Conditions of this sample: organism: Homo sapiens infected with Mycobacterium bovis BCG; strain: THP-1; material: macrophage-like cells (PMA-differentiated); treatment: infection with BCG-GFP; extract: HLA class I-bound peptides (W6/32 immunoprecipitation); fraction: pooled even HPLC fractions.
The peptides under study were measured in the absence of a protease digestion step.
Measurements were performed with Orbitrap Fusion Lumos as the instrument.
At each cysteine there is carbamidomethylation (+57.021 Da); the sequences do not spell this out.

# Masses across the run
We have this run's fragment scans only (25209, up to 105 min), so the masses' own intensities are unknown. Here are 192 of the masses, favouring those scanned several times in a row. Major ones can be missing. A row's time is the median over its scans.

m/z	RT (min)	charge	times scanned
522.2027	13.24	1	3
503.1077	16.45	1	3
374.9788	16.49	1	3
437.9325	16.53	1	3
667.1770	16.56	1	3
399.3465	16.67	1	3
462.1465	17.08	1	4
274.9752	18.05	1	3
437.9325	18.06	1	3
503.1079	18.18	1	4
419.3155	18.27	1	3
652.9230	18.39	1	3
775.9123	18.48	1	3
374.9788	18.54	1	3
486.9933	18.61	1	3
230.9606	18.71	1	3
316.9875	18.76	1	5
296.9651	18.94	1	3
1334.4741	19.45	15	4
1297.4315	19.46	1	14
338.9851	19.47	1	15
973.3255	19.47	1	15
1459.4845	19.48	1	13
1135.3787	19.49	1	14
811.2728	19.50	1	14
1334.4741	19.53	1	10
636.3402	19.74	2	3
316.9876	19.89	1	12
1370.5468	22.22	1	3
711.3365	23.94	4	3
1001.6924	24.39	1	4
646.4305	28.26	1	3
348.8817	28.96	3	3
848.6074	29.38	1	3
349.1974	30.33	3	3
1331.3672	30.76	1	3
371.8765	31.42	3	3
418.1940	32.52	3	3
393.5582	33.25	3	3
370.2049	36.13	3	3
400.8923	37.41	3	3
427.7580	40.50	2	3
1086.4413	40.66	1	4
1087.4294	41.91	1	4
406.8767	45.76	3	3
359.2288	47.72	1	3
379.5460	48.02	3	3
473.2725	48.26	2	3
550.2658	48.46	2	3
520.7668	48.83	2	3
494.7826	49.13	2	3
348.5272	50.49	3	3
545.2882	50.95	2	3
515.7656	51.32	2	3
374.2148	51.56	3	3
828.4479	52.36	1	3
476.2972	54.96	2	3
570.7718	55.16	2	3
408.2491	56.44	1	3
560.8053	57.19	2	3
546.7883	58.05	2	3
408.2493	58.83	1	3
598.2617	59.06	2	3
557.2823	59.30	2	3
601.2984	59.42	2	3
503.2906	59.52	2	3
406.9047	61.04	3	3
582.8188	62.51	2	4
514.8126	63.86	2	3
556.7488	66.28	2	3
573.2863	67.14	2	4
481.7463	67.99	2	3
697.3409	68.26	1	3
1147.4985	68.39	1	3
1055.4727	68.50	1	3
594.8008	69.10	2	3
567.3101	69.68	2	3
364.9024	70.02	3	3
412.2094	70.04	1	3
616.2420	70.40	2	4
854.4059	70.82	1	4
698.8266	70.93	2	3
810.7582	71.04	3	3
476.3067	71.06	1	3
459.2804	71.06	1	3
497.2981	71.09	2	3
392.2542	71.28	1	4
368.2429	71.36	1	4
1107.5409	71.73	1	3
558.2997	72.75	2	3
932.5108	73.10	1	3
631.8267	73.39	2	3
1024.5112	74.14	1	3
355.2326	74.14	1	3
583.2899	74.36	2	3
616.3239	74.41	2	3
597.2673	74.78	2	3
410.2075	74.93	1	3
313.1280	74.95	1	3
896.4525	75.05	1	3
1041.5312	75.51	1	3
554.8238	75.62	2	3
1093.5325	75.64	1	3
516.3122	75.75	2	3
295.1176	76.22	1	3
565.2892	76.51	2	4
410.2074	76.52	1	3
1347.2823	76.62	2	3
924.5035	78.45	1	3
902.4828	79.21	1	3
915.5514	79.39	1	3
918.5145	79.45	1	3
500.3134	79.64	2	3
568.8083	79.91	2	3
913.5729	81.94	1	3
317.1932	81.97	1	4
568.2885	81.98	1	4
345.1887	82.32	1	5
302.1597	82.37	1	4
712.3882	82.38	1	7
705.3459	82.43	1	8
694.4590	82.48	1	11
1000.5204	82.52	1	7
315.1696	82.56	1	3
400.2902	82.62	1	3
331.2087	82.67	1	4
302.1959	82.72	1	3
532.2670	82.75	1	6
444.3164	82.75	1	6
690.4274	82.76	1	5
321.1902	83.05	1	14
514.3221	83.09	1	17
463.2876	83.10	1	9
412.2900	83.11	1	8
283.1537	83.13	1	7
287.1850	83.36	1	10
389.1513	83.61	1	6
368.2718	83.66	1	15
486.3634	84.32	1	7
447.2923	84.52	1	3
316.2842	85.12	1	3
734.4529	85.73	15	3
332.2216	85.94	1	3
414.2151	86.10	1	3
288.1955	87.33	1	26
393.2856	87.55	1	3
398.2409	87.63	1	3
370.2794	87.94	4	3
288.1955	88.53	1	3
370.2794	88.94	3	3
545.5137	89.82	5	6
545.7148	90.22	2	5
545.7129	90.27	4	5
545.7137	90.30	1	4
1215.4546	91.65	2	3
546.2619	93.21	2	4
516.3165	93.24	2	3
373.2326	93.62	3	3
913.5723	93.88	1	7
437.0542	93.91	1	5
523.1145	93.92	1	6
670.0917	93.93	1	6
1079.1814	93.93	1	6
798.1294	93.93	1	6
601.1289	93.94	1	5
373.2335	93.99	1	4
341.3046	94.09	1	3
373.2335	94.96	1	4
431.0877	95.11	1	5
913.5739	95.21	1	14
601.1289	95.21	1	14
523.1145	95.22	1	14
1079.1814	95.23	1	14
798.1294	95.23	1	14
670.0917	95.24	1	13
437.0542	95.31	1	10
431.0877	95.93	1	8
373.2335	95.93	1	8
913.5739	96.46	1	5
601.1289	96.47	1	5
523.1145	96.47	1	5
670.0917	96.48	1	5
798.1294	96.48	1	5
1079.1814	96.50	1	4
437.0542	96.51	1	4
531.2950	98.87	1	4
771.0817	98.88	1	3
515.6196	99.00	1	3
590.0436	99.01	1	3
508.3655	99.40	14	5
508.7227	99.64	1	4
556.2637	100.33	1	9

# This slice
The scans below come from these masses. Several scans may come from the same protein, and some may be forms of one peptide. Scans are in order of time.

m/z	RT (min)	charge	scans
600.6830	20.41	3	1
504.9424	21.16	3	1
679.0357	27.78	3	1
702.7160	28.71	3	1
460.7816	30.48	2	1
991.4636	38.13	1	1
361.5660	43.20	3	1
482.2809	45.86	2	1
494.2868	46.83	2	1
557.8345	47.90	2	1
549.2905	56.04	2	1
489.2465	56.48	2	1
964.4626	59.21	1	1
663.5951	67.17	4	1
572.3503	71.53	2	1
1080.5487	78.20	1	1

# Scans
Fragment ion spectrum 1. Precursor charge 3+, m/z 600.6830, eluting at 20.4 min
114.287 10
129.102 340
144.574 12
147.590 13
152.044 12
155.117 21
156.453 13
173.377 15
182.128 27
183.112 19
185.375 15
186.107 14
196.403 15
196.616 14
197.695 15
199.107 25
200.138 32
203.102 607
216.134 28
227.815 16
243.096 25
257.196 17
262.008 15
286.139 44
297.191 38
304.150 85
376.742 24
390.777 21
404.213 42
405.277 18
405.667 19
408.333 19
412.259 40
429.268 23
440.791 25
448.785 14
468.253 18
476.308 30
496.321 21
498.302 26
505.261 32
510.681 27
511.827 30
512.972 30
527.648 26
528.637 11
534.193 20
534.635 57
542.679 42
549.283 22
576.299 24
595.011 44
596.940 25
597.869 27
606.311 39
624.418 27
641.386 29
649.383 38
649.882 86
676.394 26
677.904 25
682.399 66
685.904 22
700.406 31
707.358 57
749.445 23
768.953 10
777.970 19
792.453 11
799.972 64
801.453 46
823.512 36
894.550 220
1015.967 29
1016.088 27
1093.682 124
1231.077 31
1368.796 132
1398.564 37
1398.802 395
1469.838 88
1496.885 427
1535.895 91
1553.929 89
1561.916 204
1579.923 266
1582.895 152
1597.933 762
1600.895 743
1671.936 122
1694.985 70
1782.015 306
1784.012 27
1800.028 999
Interpretation: KAPAKKKGAAAATSSKTPS
Est. probability: 99%
Protein: Leydig cell tumor 10 kDa protein homolog (C19orf53, Q9UNZ5, Homo sapiens)
Ions assigned:
  1800.028 parent
  1597.933 b17
  1600.895 y17
  203.102 y2
  1496.885 b16
  1579.923 b17-H2O
  1582.895 y17-H2O
  1368.796 b15
  1093.682 b12
  1671.936 y18
  304.150 y3
  1694.985 b18
  707.358 y7
  595.011 parent-NH3 3+
  286.139 y3-H2O
  404.213 internal-TSSK
  606.311 y6
  297.191 b3
  200.138 b2
  476.308 b10 2+
  511.827 b11 2+
  641.386 b14 2+
  216.134 internal-SK
  624.418 b6
  597.869 b13 2+
  182.128 b2-H2O
  676.394 b15-NH3 2+
  440.791 b9 2+
  199.107 internal-TP
  496.321 b5
  183.112 b2-NH3
  257.196 internal-KK

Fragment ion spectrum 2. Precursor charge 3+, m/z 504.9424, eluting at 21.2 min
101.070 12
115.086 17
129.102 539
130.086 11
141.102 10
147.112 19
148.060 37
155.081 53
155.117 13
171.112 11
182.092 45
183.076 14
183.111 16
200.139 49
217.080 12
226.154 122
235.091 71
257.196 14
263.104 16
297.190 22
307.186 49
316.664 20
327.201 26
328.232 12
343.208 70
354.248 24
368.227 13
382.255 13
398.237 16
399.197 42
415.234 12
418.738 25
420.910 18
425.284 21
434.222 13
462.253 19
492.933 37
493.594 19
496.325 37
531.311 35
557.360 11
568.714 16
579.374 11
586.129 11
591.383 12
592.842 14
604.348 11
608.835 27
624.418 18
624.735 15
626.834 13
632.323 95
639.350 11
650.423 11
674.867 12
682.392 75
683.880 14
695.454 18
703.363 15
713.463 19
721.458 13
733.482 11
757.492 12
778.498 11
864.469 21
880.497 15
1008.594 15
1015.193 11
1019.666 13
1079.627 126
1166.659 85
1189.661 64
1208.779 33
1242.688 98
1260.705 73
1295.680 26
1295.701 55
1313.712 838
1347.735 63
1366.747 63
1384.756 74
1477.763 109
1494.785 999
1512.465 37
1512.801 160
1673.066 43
Interpretation: QAPKRTQAPTKASE
Est. probability: 99%
Protein: Large ribosomal subunit protein eL29 (RPL29, P47914, Homo sapiens)
Ions assigned:
  1313.712 y12
  1512.801 parent
  632.323 y6
  682.392 b6
  1384.756 y13
  1260.705 b12-H2O
  235.091 y2
  1189.661 b11-H2O
  1347.735 b13-H2O
  1366.747 y13-H2O
  1295.701 y12-H2O
  182.092 b2-H2O
  148.060 y1
  608.835 y11 2+
  327.201 internal-PTK
  297.190 internal-APK
  864.469 b8-NH3
  316.664 y6 2+
  462.253 y13 3+
  398.237 internal-APTK
  703.363 y7
  683.880 y13-H2O 2+
  183.076 b2-NH3
  434.222 y4
  382.255 internal-PKR
  217.080 y2-H2O
  674.867 b13-NH3 2+
  101.070 a1
  604.348 b11 2+

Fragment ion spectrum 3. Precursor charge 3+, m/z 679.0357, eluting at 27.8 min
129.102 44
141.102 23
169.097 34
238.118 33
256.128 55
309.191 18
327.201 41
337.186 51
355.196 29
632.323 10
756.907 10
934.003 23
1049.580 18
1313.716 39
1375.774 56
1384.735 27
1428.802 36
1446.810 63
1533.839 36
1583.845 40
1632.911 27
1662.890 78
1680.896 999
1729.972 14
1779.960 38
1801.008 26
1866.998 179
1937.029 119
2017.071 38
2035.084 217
Interpretation: PASVPAQAPKRTQAPTKASE
Est. probability: 99%
Protein: Large ribosomal subunit protein eL29 (RPL29, P47914, Homo sapiens)
Ions assigned:
  1680.896 y16
  2035.084 parent
  1866.998 y18
  1662.890 y16-H2O
  256.128 b3
  337.186 b4-H2O
  327.201 a4
  1583.845 y15
  1313.716 y12
  1779.960 y17
  169.097 b2
  238.118 b3-H2O
  355.196 b4
  1801.008 b18
  141.102 a2
  934.003 y18 2+
  1729.972 b17
  756.907 y14 2+
  632.323 y6

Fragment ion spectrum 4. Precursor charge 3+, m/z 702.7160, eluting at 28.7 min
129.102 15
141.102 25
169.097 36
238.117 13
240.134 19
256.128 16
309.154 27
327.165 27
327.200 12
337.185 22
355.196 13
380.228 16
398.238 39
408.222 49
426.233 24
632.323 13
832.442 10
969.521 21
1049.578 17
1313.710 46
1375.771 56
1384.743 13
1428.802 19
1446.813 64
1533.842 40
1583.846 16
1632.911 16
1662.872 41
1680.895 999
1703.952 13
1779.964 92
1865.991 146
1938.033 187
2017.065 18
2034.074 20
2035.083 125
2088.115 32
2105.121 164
Compared with scan 3, the neutral mass is about 71.04 Da heavier. Shared peaks include that scan's y6, y12, y15, y16 and y17. Shifted by that mass, divided by the ion's charge: that scan's b2 to 240.134 (b3 here), b3 to 327.165 (b4 here), b4 to 426.233 (b5 here), y18 to 1938.033 (y19 here), y18 2+ to 969.521 (y19 2+ here).
Interpretation: APASVPAQAPKRTQAPTKASE
Est. probability: 90%
Protein: Large ribosomal subunit protein eL29 (RPL29, P47914, Homo sapiens)
Ions assigned:
  1680.895 y16
  1938.033 y19
  2035.083 y20
  1779.964 y17
  408.222 b5-H2O
  1313.710 y12
  1662.872 y16-H2O
  398.238 a5
  169.097 b2
  327.165 b4
  309.154 b4-H2O
  141.102 a2
  426.233 b5
  969.521 y19 2+
  240.134 b3
  2017.065 y20-H2O
  1583.846 y15
  256.128 internal-PAS
  1384.743 y13
  238.117 internal-PAS-H2O
  355.196 internal-PASV
  632.323 y6
  327.200 internal-PTK
  832.442 y16-NH3 2+

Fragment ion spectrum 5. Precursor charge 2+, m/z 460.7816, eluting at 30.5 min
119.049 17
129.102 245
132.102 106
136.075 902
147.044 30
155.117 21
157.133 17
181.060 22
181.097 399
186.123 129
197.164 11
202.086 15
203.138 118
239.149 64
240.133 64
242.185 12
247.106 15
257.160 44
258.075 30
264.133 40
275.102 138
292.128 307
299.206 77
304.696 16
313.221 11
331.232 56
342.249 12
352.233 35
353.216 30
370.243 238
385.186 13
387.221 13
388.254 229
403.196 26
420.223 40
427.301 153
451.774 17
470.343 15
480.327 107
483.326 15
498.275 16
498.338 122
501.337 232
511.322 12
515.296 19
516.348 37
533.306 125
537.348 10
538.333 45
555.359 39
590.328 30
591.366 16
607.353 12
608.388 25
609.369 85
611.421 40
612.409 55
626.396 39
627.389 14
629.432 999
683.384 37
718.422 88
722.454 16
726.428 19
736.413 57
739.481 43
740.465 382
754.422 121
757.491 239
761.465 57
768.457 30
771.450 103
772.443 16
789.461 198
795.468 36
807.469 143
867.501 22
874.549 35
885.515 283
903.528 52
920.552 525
Interpretation: YQKIGKAL
Est. probability: 99%
Protein: Sorting nexin-9 (SNX9, Q9Y5X1, Homo sapiens)
Ions assigned:
  629.432 y6
  136.075 immonium Y
  920.552 parent
  740.465 y7-NH3
  292.128 b2
  757.491 y7
  370.243 y4-H2O
  501.337 y5
  388.254 y4
  789.461 b7
  427.301 internal-KIGK
  275.102 b2-NH3
  186.123 internal-GK
  533.306 b4
  203.138 y2
  132.102 y1
  771.450 b7-H2O
  718.422 b6
  299.206 internal-KIG
  761.465 a7
  331.232 y3
  612.409 y6-NH3
  257.160 internal-QK
  420.223 b3
  264.133 a2
  590.328 b5
  403.196 b3-NH3
  515.296 b4-H2O
  451.774 parent-H2O 2+
  242.185 internal-KI
  313.221 y3-H2O

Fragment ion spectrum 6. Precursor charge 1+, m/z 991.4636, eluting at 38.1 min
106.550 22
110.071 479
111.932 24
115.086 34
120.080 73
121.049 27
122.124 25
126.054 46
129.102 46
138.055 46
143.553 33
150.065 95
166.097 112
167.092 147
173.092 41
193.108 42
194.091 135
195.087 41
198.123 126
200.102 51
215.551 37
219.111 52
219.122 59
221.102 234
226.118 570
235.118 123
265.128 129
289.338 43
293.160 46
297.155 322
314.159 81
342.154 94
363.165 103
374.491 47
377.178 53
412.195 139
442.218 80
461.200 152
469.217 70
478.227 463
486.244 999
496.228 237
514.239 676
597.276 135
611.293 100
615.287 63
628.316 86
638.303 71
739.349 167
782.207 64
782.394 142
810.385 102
Interpretation: TAFGHPQAY
Est. probability: 99%
Protein: Sorting nexin-9 (SNX9, Q9Y5X1, Homo sapiens)
Ions assigned:
  486.244 a5
  514.239 b5
  110.071 immonium H
  478.227 y4
  297.155 internal-PQA
  496.228 b5-H2O
  739.349 b7
  461.200 y4-NH3
  782.394 a8
  363.165 y3-H2O
  810.385 b8
  611.293 b6
  342.154 internal-FGH
  120.080 immonium F
  615.287 y5
  377.178 b4
  173.092 b2

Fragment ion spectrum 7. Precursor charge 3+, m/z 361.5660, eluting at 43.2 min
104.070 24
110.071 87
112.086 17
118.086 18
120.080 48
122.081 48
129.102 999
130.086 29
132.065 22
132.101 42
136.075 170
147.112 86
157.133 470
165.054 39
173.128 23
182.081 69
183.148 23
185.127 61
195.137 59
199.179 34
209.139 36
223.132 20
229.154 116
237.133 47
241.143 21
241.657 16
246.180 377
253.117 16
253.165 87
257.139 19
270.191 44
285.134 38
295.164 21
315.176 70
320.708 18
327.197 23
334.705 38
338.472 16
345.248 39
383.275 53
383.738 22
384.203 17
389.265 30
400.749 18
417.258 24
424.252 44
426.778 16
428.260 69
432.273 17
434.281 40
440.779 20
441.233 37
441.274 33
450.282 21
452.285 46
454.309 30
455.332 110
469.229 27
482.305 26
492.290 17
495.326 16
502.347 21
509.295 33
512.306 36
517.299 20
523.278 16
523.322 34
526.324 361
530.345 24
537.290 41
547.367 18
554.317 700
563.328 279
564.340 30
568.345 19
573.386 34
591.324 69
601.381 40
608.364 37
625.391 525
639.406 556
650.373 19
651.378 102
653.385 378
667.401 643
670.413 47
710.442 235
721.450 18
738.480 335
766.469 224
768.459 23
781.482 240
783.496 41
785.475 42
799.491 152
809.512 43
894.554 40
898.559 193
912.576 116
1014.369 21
Interpretation: ALIRFHVKV
Est. probability: 99%
Protein: Constitutive coactivator of PPAR-gamma-like protein 1 (FAM120A, Q9NZB2, Homo sapiens)
Ions assigned:
  157.133 a2
  246.180 y2
  898.559 y7
  229.154 y2-NH3
  110.071 immonium H
  185.127 b2
  120.080 immonium F
  785.475 y6
  601.381 b5
  345.248 y3
  573.386 a5
  441.274 y7-NH3 2+
  454.309 b4
  482.305 y4
  173.128 y3 2+
  118.086 y1
  112.086 immonium R-NH3
  241.657 y4 2+

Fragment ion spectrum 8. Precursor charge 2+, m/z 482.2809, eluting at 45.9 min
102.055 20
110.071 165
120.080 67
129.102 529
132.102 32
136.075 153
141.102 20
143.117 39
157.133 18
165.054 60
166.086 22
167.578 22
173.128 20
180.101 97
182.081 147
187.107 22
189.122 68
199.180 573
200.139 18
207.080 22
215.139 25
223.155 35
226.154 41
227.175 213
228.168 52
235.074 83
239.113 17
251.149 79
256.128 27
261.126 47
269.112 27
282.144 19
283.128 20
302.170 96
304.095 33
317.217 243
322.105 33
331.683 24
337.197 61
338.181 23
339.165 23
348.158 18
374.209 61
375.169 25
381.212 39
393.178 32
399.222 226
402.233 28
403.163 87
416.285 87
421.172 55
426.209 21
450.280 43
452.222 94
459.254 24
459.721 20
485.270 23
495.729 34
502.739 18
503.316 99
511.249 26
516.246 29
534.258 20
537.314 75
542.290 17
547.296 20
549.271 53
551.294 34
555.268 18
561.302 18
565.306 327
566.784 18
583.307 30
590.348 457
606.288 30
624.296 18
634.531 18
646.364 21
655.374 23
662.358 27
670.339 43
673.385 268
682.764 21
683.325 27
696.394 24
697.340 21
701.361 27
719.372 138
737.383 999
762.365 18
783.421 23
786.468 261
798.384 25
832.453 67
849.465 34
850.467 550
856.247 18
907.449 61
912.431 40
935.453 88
Interpretation: ILM[Oxidation]SSVKGL
Est. probability: 99%
Protein: Membralin (TMEM259, Q4ZIN3, Homo sapiens)
Ions assigned:
  737.383 y7
  199.180 a2
  850.467 y8
  590.348 y6
  673.385 y7-CH4SO
  786.468 y8-CH4SO
  317.217 y3
  227.175 b2
  719.372 y7-H2O
  503.316 y5
  416.285 y4
  235.074 internal-M[Oxidation]S
  189.122 y2
  832.453 b8
  374.209 b3
  421.172 internal-M[Oxidation]SSV
  228.168 internal-VK
  261.126 internal-LM[Oxidation]
  450.280 parent-CH4SO 2+
  304.095 internal-M[Oxidation]SS-H2O
  322.105 internal-M[Oxidation]SS
  132.102 y1
  402.233 internal-SSVK
  187.107 internal-SV
  207.080 internal-M[Oxidation]S-CO
  348.158 internal-LM[Oxidation]S

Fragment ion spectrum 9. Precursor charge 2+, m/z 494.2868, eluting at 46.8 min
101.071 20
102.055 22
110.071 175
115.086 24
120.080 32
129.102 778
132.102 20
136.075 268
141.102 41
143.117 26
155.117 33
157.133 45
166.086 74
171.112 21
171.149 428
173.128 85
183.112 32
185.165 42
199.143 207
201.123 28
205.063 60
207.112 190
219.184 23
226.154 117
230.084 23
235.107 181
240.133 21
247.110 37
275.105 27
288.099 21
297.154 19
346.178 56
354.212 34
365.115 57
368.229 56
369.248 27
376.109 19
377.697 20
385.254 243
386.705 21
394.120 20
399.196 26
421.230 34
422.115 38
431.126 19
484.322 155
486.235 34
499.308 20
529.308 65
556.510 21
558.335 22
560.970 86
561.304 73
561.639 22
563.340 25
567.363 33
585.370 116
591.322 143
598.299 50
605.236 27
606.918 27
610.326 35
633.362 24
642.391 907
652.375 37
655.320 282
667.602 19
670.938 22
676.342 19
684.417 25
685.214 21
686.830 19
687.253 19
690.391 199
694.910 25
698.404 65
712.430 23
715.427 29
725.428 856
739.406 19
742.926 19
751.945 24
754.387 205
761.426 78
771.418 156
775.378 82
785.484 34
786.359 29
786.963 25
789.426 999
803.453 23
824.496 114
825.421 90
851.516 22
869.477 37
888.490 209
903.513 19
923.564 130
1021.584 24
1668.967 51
Interpretation: VVM[Oxidation]GTVPRL
Est. probability: 99%
Protein: Protein diaphanous homolog 1 (DIAPH1, O60610, Homo sapiens)
Ions assigned:
  789.426 y7
  642.391 y6
  725.428 y7-CH4SO
  171.149 a2
  385.254 y3
  888.490 y8
  199.143 b2
  771.418 y7-H2O
  484.322 y4
  585.370 y5
  824.496 y8-CH4SO
  346.178 b3
  368.229 y3-NH3
  486.235 b5-H2O
  567.363 y5-H2O
  386.705 y7-NH3 2+
  132.102 y1

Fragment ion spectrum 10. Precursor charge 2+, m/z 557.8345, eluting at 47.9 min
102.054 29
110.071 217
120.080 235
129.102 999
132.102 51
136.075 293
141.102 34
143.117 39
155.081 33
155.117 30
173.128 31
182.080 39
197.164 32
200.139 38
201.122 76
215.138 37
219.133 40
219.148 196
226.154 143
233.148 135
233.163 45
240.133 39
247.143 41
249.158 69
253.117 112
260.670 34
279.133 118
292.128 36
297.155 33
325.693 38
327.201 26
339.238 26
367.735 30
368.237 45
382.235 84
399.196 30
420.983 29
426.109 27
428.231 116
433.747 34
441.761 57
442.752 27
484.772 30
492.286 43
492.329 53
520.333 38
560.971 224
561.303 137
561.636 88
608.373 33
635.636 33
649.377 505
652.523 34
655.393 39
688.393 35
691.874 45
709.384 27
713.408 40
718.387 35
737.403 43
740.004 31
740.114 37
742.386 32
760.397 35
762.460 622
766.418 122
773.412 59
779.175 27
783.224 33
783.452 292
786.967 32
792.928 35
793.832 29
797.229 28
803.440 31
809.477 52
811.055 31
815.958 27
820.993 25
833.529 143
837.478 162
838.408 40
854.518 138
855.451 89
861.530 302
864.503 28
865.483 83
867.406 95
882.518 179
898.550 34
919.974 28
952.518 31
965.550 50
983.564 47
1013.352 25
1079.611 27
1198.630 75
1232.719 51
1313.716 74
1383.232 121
Interpretation: KILHYQVTL
Est. probability: 95%
Protein: Interleukin-12 receptor subunit beta-2 (IL12RB2, Q99665, Homo sapiens)
Ions assigned:
  136.075 immonium Y
  783.452 b6
  110.071 immonium H
  882.518 b7
  854.518 a7
  233.148 y2
  766.418 b6-NH3
  865.483 b7-NH3
  441.761 b7 2+
  492.329 b4
  132.102 y1
  965.550 b8-H2O
  983.564 b8
  492.286 b8 2+
  655.393 b5
  215.138 y2-H2O
  760.397 y6
  742.386 y6-H2O
  864.503 b7-H2O

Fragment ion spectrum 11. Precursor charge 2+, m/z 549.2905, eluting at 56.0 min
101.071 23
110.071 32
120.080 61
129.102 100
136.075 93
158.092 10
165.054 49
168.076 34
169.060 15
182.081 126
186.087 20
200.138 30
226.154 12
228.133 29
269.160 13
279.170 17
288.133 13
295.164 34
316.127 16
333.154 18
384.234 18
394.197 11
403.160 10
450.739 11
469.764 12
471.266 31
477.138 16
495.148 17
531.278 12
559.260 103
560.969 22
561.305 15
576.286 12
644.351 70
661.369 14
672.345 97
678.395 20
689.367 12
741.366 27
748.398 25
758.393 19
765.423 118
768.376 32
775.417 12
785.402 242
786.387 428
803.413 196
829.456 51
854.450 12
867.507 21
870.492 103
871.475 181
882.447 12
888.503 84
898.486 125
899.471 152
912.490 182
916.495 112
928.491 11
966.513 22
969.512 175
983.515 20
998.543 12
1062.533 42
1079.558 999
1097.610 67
Interpretation: QGFSRINIY
Est. probability: 99%
Protein: Ena/VASP-like protein (EVL, Q9UI08, Homo sapiens)
Ions assigned:
  786.387 b7-NH3
  785.402 b7-H2O
  803.413 b7
  912.490 y7
  969.512 y8
  899.471 b8-NH3
  182.081 y1
  898.486 b8-H2O
  765.423 y6
  916.495 b8
  559.260 b5-NH3
  672.345 b6-NH3
  136.075 immonium Y
  888.503 a8
  120.080 immonium F
  168.076 b2-H2O
  295.164 y2
  471.266 internal-SRIN
  200.138 internal-IN-CO
  228.133 internal-IN
  748.398 y6-NH3
  101.071 a1
  186.087 b2
  678.395 y5
  333.154 b3
  384.234 internal-RIN
  316.127 b3-NH3
  169.060 b2-NH3
  661.369 y5-NH3
  576.286 b5
  689.367 b6
  775.417 a7
  158.092 a2
  403.160 b4-NH3

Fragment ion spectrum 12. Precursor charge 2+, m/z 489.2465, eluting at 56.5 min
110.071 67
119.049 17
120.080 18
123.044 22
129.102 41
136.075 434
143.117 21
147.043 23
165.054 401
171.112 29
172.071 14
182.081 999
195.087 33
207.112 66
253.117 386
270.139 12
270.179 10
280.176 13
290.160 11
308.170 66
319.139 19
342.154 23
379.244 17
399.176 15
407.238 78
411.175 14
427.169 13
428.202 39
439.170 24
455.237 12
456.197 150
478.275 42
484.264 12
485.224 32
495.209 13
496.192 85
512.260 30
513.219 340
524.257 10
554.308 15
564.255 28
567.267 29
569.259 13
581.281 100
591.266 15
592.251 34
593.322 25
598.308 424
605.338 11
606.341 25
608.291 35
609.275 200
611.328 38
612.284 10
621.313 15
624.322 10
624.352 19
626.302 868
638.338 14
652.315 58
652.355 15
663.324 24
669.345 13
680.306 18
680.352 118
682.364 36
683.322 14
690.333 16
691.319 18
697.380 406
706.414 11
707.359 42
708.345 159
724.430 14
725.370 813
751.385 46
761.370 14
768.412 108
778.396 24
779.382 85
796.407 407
Interpretation: NGFHGLVAY
Est. probability: 99%
Protein: Constitutive coactivator of PPAR-gamma-like protein 1 (FAM120A, Q9NZB2, Homo sapiens)
Ions assigned:
  182.081 y1
  626.302 b6
  725.370 b7
  136.075 immonium Y
  598.308 a6
  796.407 b8
  697.380 a7
  253.117 y2
  513.219 b5
  609.275 b6-NH3
  708.345 b7-NH3
  456.197 b4
  768.412 a8
  496.192 b5-NH3
  779.382 b8-NH3
  407.238 internal-HGLV
  110.071 immonium H
  308.170 internal-HGL
  707.359 b7-H2O
  428.202 a4
  608.291 b6-H2O
  195.087 internal-HG
  485.224 a5
  171.112 internal-GL
  778.396 b8-H2O
  439.170 b4-NH3
  342.154 internal-GFH
  143.117 internal-GL-CO
  319.139 b3
  120.080 immonium F
  399.176 internal-GFHG
  172.071 b2
  495.209 b5-H2O
  455.237 internal-FHGL
  270.179 internal-GLV

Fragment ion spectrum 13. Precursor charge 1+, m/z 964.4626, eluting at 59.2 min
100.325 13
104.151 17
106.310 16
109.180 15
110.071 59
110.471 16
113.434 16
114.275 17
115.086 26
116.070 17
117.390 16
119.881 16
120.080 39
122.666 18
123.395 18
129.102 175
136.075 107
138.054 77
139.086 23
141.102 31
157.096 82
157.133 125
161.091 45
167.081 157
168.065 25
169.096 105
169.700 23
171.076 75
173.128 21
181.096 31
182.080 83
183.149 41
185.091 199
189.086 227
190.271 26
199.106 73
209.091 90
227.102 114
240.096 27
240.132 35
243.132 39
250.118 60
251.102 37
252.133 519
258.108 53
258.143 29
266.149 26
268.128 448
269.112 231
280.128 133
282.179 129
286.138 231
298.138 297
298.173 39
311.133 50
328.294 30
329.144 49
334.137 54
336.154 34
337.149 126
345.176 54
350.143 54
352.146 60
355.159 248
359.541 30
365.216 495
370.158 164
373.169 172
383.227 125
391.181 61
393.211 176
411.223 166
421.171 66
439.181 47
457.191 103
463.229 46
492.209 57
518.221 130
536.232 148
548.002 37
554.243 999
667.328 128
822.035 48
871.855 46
Interpretation: EPALPSTSY
Est. probability: 99%
Protein: Negative elongation factor A (NELFA, Q9H3P2, Homo sapiens)
Ions assigned:
  554.243 y5
  268.128 internal-PST-H2O
  298.138 b3
  269.112 y2
  286.138 internal-PST
  393.211 b4-H2O
  373.169 internal-PSTS
  411.223 b4
  370.158 y3
  536.232 y5-H2O
  282.179 internal-PAL
  667.328 y6
  383.227 a4
  227.102 b2
  136.075 immonium Y
  457.191 y4
  182.080 y1
  199.106 a2
  352.146 y3-H2O
  439.181 y4-H2O
  298.173 internal-LPS
  251.102 y2-H2O

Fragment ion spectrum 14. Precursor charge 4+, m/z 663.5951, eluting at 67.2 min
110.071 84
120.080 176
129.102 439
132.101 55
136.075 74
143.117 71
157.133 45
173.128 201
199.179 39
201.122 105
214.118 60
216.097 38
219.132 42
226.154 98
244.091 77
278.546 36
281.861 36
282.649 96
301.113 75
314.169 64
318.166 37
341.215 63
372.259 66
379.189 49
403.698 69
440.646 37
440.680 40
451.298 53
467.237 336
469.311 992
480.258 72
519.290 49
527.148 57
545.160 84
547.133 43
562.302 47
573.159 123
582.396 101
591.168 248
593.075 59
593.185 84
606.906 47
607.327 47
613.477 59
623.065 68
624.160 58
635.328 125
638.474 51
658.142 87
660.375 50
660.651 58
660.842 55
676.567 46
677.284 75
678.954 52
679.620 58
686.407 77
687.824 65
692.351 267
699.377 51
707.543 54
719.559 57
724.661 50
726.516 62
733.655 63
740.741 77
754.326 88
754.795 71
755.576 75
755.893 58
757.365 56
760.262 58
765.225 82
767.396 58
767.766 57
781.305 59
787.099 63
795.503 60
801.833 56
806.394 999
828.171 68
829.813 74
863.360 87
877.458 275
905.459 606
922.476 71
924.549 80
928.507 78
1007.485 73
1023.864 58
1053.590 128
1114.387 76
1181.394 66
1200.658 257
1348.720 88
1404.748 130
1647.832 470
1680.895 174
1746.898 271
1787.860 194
Interpretation: RYFPAGNVVNEGFFEENVLPPKK
Est. probability: 99%
Protein: Golgi-associated plant pathogenesis-related protein 1 (GLIPR2, Q9H4G4, Homo sapiens)
Ions assigned:
  806.394 b7
  469.311 y4
  905.459 b8
  1647.832 y14
  129.102 y1-H2O
  467.237 b3
  877.458 a8
  1746.898 y15
  692.351 b6
  1200.658 y10
  120.080 immonium F
  1404.748 y12
  1053.590 y9
  635.328 b5
  582.396 y5
  226.154 internal-PK
  282.649 b4 2+
  924.549 y8
  244.091 internal-NE
  301.113 internal-NEG
  136.075 immonium Y
  403.698 b7 2+
  372.259 y3
  214.118 internal-NV
  795.503 y7
  767.396 y13 2+
  451.298 y4-H2O
  216.097 internal-NE-CO
  318.166 b5 2+

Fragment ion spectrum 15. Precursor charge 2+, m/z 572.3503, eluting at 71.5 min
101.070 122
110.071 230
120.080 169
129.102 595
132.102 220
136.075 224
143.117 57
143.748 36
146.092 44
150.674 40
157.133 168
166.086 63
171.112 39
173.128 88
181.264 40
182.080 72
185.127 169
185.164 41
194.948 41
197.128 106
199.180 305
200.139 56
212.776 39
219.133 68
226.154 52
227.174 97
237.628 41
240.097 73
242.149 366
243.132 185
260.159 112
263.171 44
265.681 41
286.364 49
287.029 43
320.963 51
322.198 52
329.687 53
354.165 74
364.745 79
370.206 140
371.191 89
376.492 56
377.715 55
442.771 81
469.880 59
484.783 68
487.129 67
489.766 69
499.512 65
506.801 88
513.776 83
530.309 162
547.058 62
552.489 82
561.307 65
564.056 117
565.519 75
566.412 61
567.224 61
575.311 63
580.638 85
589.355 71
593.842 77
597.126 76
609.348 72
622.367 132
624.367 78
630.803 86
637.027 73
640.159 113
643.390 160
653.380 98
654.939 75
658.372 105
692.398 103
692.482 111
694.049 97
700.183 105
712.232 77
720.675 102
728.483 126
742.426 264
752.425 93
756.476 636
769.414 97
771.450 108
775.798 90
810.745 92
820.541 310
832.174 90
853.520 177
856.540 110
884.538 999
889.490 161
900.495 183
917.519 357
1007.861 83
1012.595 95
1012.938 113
Interpretation: LLM[Oxidation]RLLQQL
Est. probability: 99%
Protein: Solute carrier family 2, facilitated glucose transporter member 6 (SLC2A6, Q9UGQ3, Homo sapiens)
Ions assigned:
  884.538 b7
  756.476 b6
  242.149 y2-H2O
  917.519 y7
  820.541 b7-CH4SO
  199.180 a2
  132.102 y1
  243.132 y2-NH3
  900.495 y7-NH3
  853.520 y7-CH4SO
  530.309 b4
  643.390 b5
  370.206 y3-H2O
  728.483 a6
  101.070 immonium Q
  260.159 y2
  692.482 b6-CH4SO
  856.540 a7
  227.174 b2
  1012.595 b8
  371.191 y3-NH3
  506.801 b8 2+
  442.771 b7 2+
  322.198 b5 2+

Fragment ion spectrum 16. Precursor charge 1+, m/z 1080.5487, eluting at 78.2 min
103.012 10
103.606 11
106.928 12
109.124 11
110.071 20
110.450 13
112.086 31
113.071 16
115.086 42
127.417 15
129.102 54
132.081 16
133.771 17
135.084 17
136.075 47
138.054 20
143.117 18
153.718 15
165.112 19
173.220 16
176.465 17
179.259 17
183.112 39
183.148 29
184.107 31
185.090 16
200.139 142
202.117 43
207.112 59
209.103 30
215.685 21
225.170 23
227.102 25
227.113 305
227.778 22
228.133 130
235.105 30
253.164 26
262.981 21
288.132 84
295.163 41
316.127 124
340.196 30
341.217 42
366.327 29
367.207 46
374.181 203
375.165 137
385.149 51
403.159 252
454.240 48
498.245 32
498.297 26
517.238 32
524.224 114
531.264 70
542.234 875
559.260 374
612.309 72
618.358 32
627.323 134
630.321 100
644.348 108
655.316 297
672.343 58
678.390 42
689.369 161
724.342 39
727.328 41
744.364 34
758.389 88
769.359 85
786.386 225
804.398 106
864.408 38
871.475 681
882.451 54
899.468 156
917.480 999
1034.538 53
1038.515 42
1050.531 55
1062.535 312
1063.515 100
Compared with scan 11, the neutral mass is about 17.03 Da lighter. Recurring here: that scan's y2 and y5. Shifted by that mass: scan 11's b3 to 316.127, b5 to 559.260, b6 to 672.343, b7 to 786.386, b8 to 899.468.
Interpretation: [Gln->pyro-Glu]-QGFSRINIY
Est. probability: 99%
Protein: Ena/VASP-like protein (EVL, Q9UI08, Homo sapiens)
Ions assigned:
  542.234 b5-NH3
  871.475 a8
  559.260 b5
  1062.535 parent-H2O
  655.316 b6-NH3
  403.159 b4
  786.386 b7
  899.468 b8
  375.165 a4
  316.127 b3
  644.348 a6
  1063.515 parent-NH3
  758.389 a7
  769.359 b7-NH3
  288.132 a3
  531.264 a5
  672.343 b6
  385.149 b4-H2O
  136.075 immonium Y
  341.217 internal-INI
  678.390 y5
  295.163 y2
  112.086 immonium R-NH3

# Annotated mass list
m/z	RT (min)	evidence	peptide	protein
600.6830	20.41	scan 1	KAPAKKKGAAAATSSKTPS	C19orf53
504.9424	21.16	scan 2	QAPKRTQAPTKASE	RPL29
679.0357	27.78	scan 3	PASVPAQAPKRTQAPTKASE	RPL29
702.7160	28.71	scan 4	APASVPAQAPKRTQAPTKASE	RPL29
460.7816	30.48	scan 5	YQKIGKAL	SNX9
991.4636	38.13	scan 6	TAFGHPQAY	SNX9
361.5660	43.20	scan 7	ALIRFHVKV	FAM120A
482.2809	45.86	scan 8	ILM[Oxidation]SSVKGL	TMEM259
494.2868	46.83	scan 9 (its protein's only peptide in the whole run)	VVM[Oxidation]GTVPRL	DIAPH1 (rests on one peptide)
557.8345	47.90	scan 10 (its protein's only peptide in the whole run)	KILHYQVTL	IL12RB2 (rests on one peptide)
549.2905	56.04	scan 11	QGFSRINIY	EVL
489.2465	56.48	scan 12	NGFHGLVAY	FAM120A
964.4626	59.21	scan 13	EPALPSTSY	NELFA
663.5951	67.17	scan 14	RYFPAGNVVNEGFFEENVLPPKK	GLIPR2
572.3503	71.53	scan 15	LLM[Oxidation]RLLQQL	SLC2A6
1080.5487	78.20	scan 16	[Gln->pyro-Glu]-QGFSRINIY	EVL

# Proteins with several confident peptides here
- Scans 2, 3 and 4: 3 peptides of Large ribosomal subunit protein eL29 (RPL29, P47914, Homo sapiens). These scans cover residues 139-159 of its 159 residues.
- Scans 5 and 6: 2 peptides of Sorting nexin-9 (SNX9, Q9Y5X1, Homo sapiens). These scans cover residues 146-154 and 435-442 of its 595 residues.
- Scans 7 and 12: 2 peptides of Constitutive coactivator of PPAR-gamma-like protein 1 (FAM120A, Q9NZB2, Homo sapiens). These scans cover residues 151-159 and 177-185 of its 1118 residues.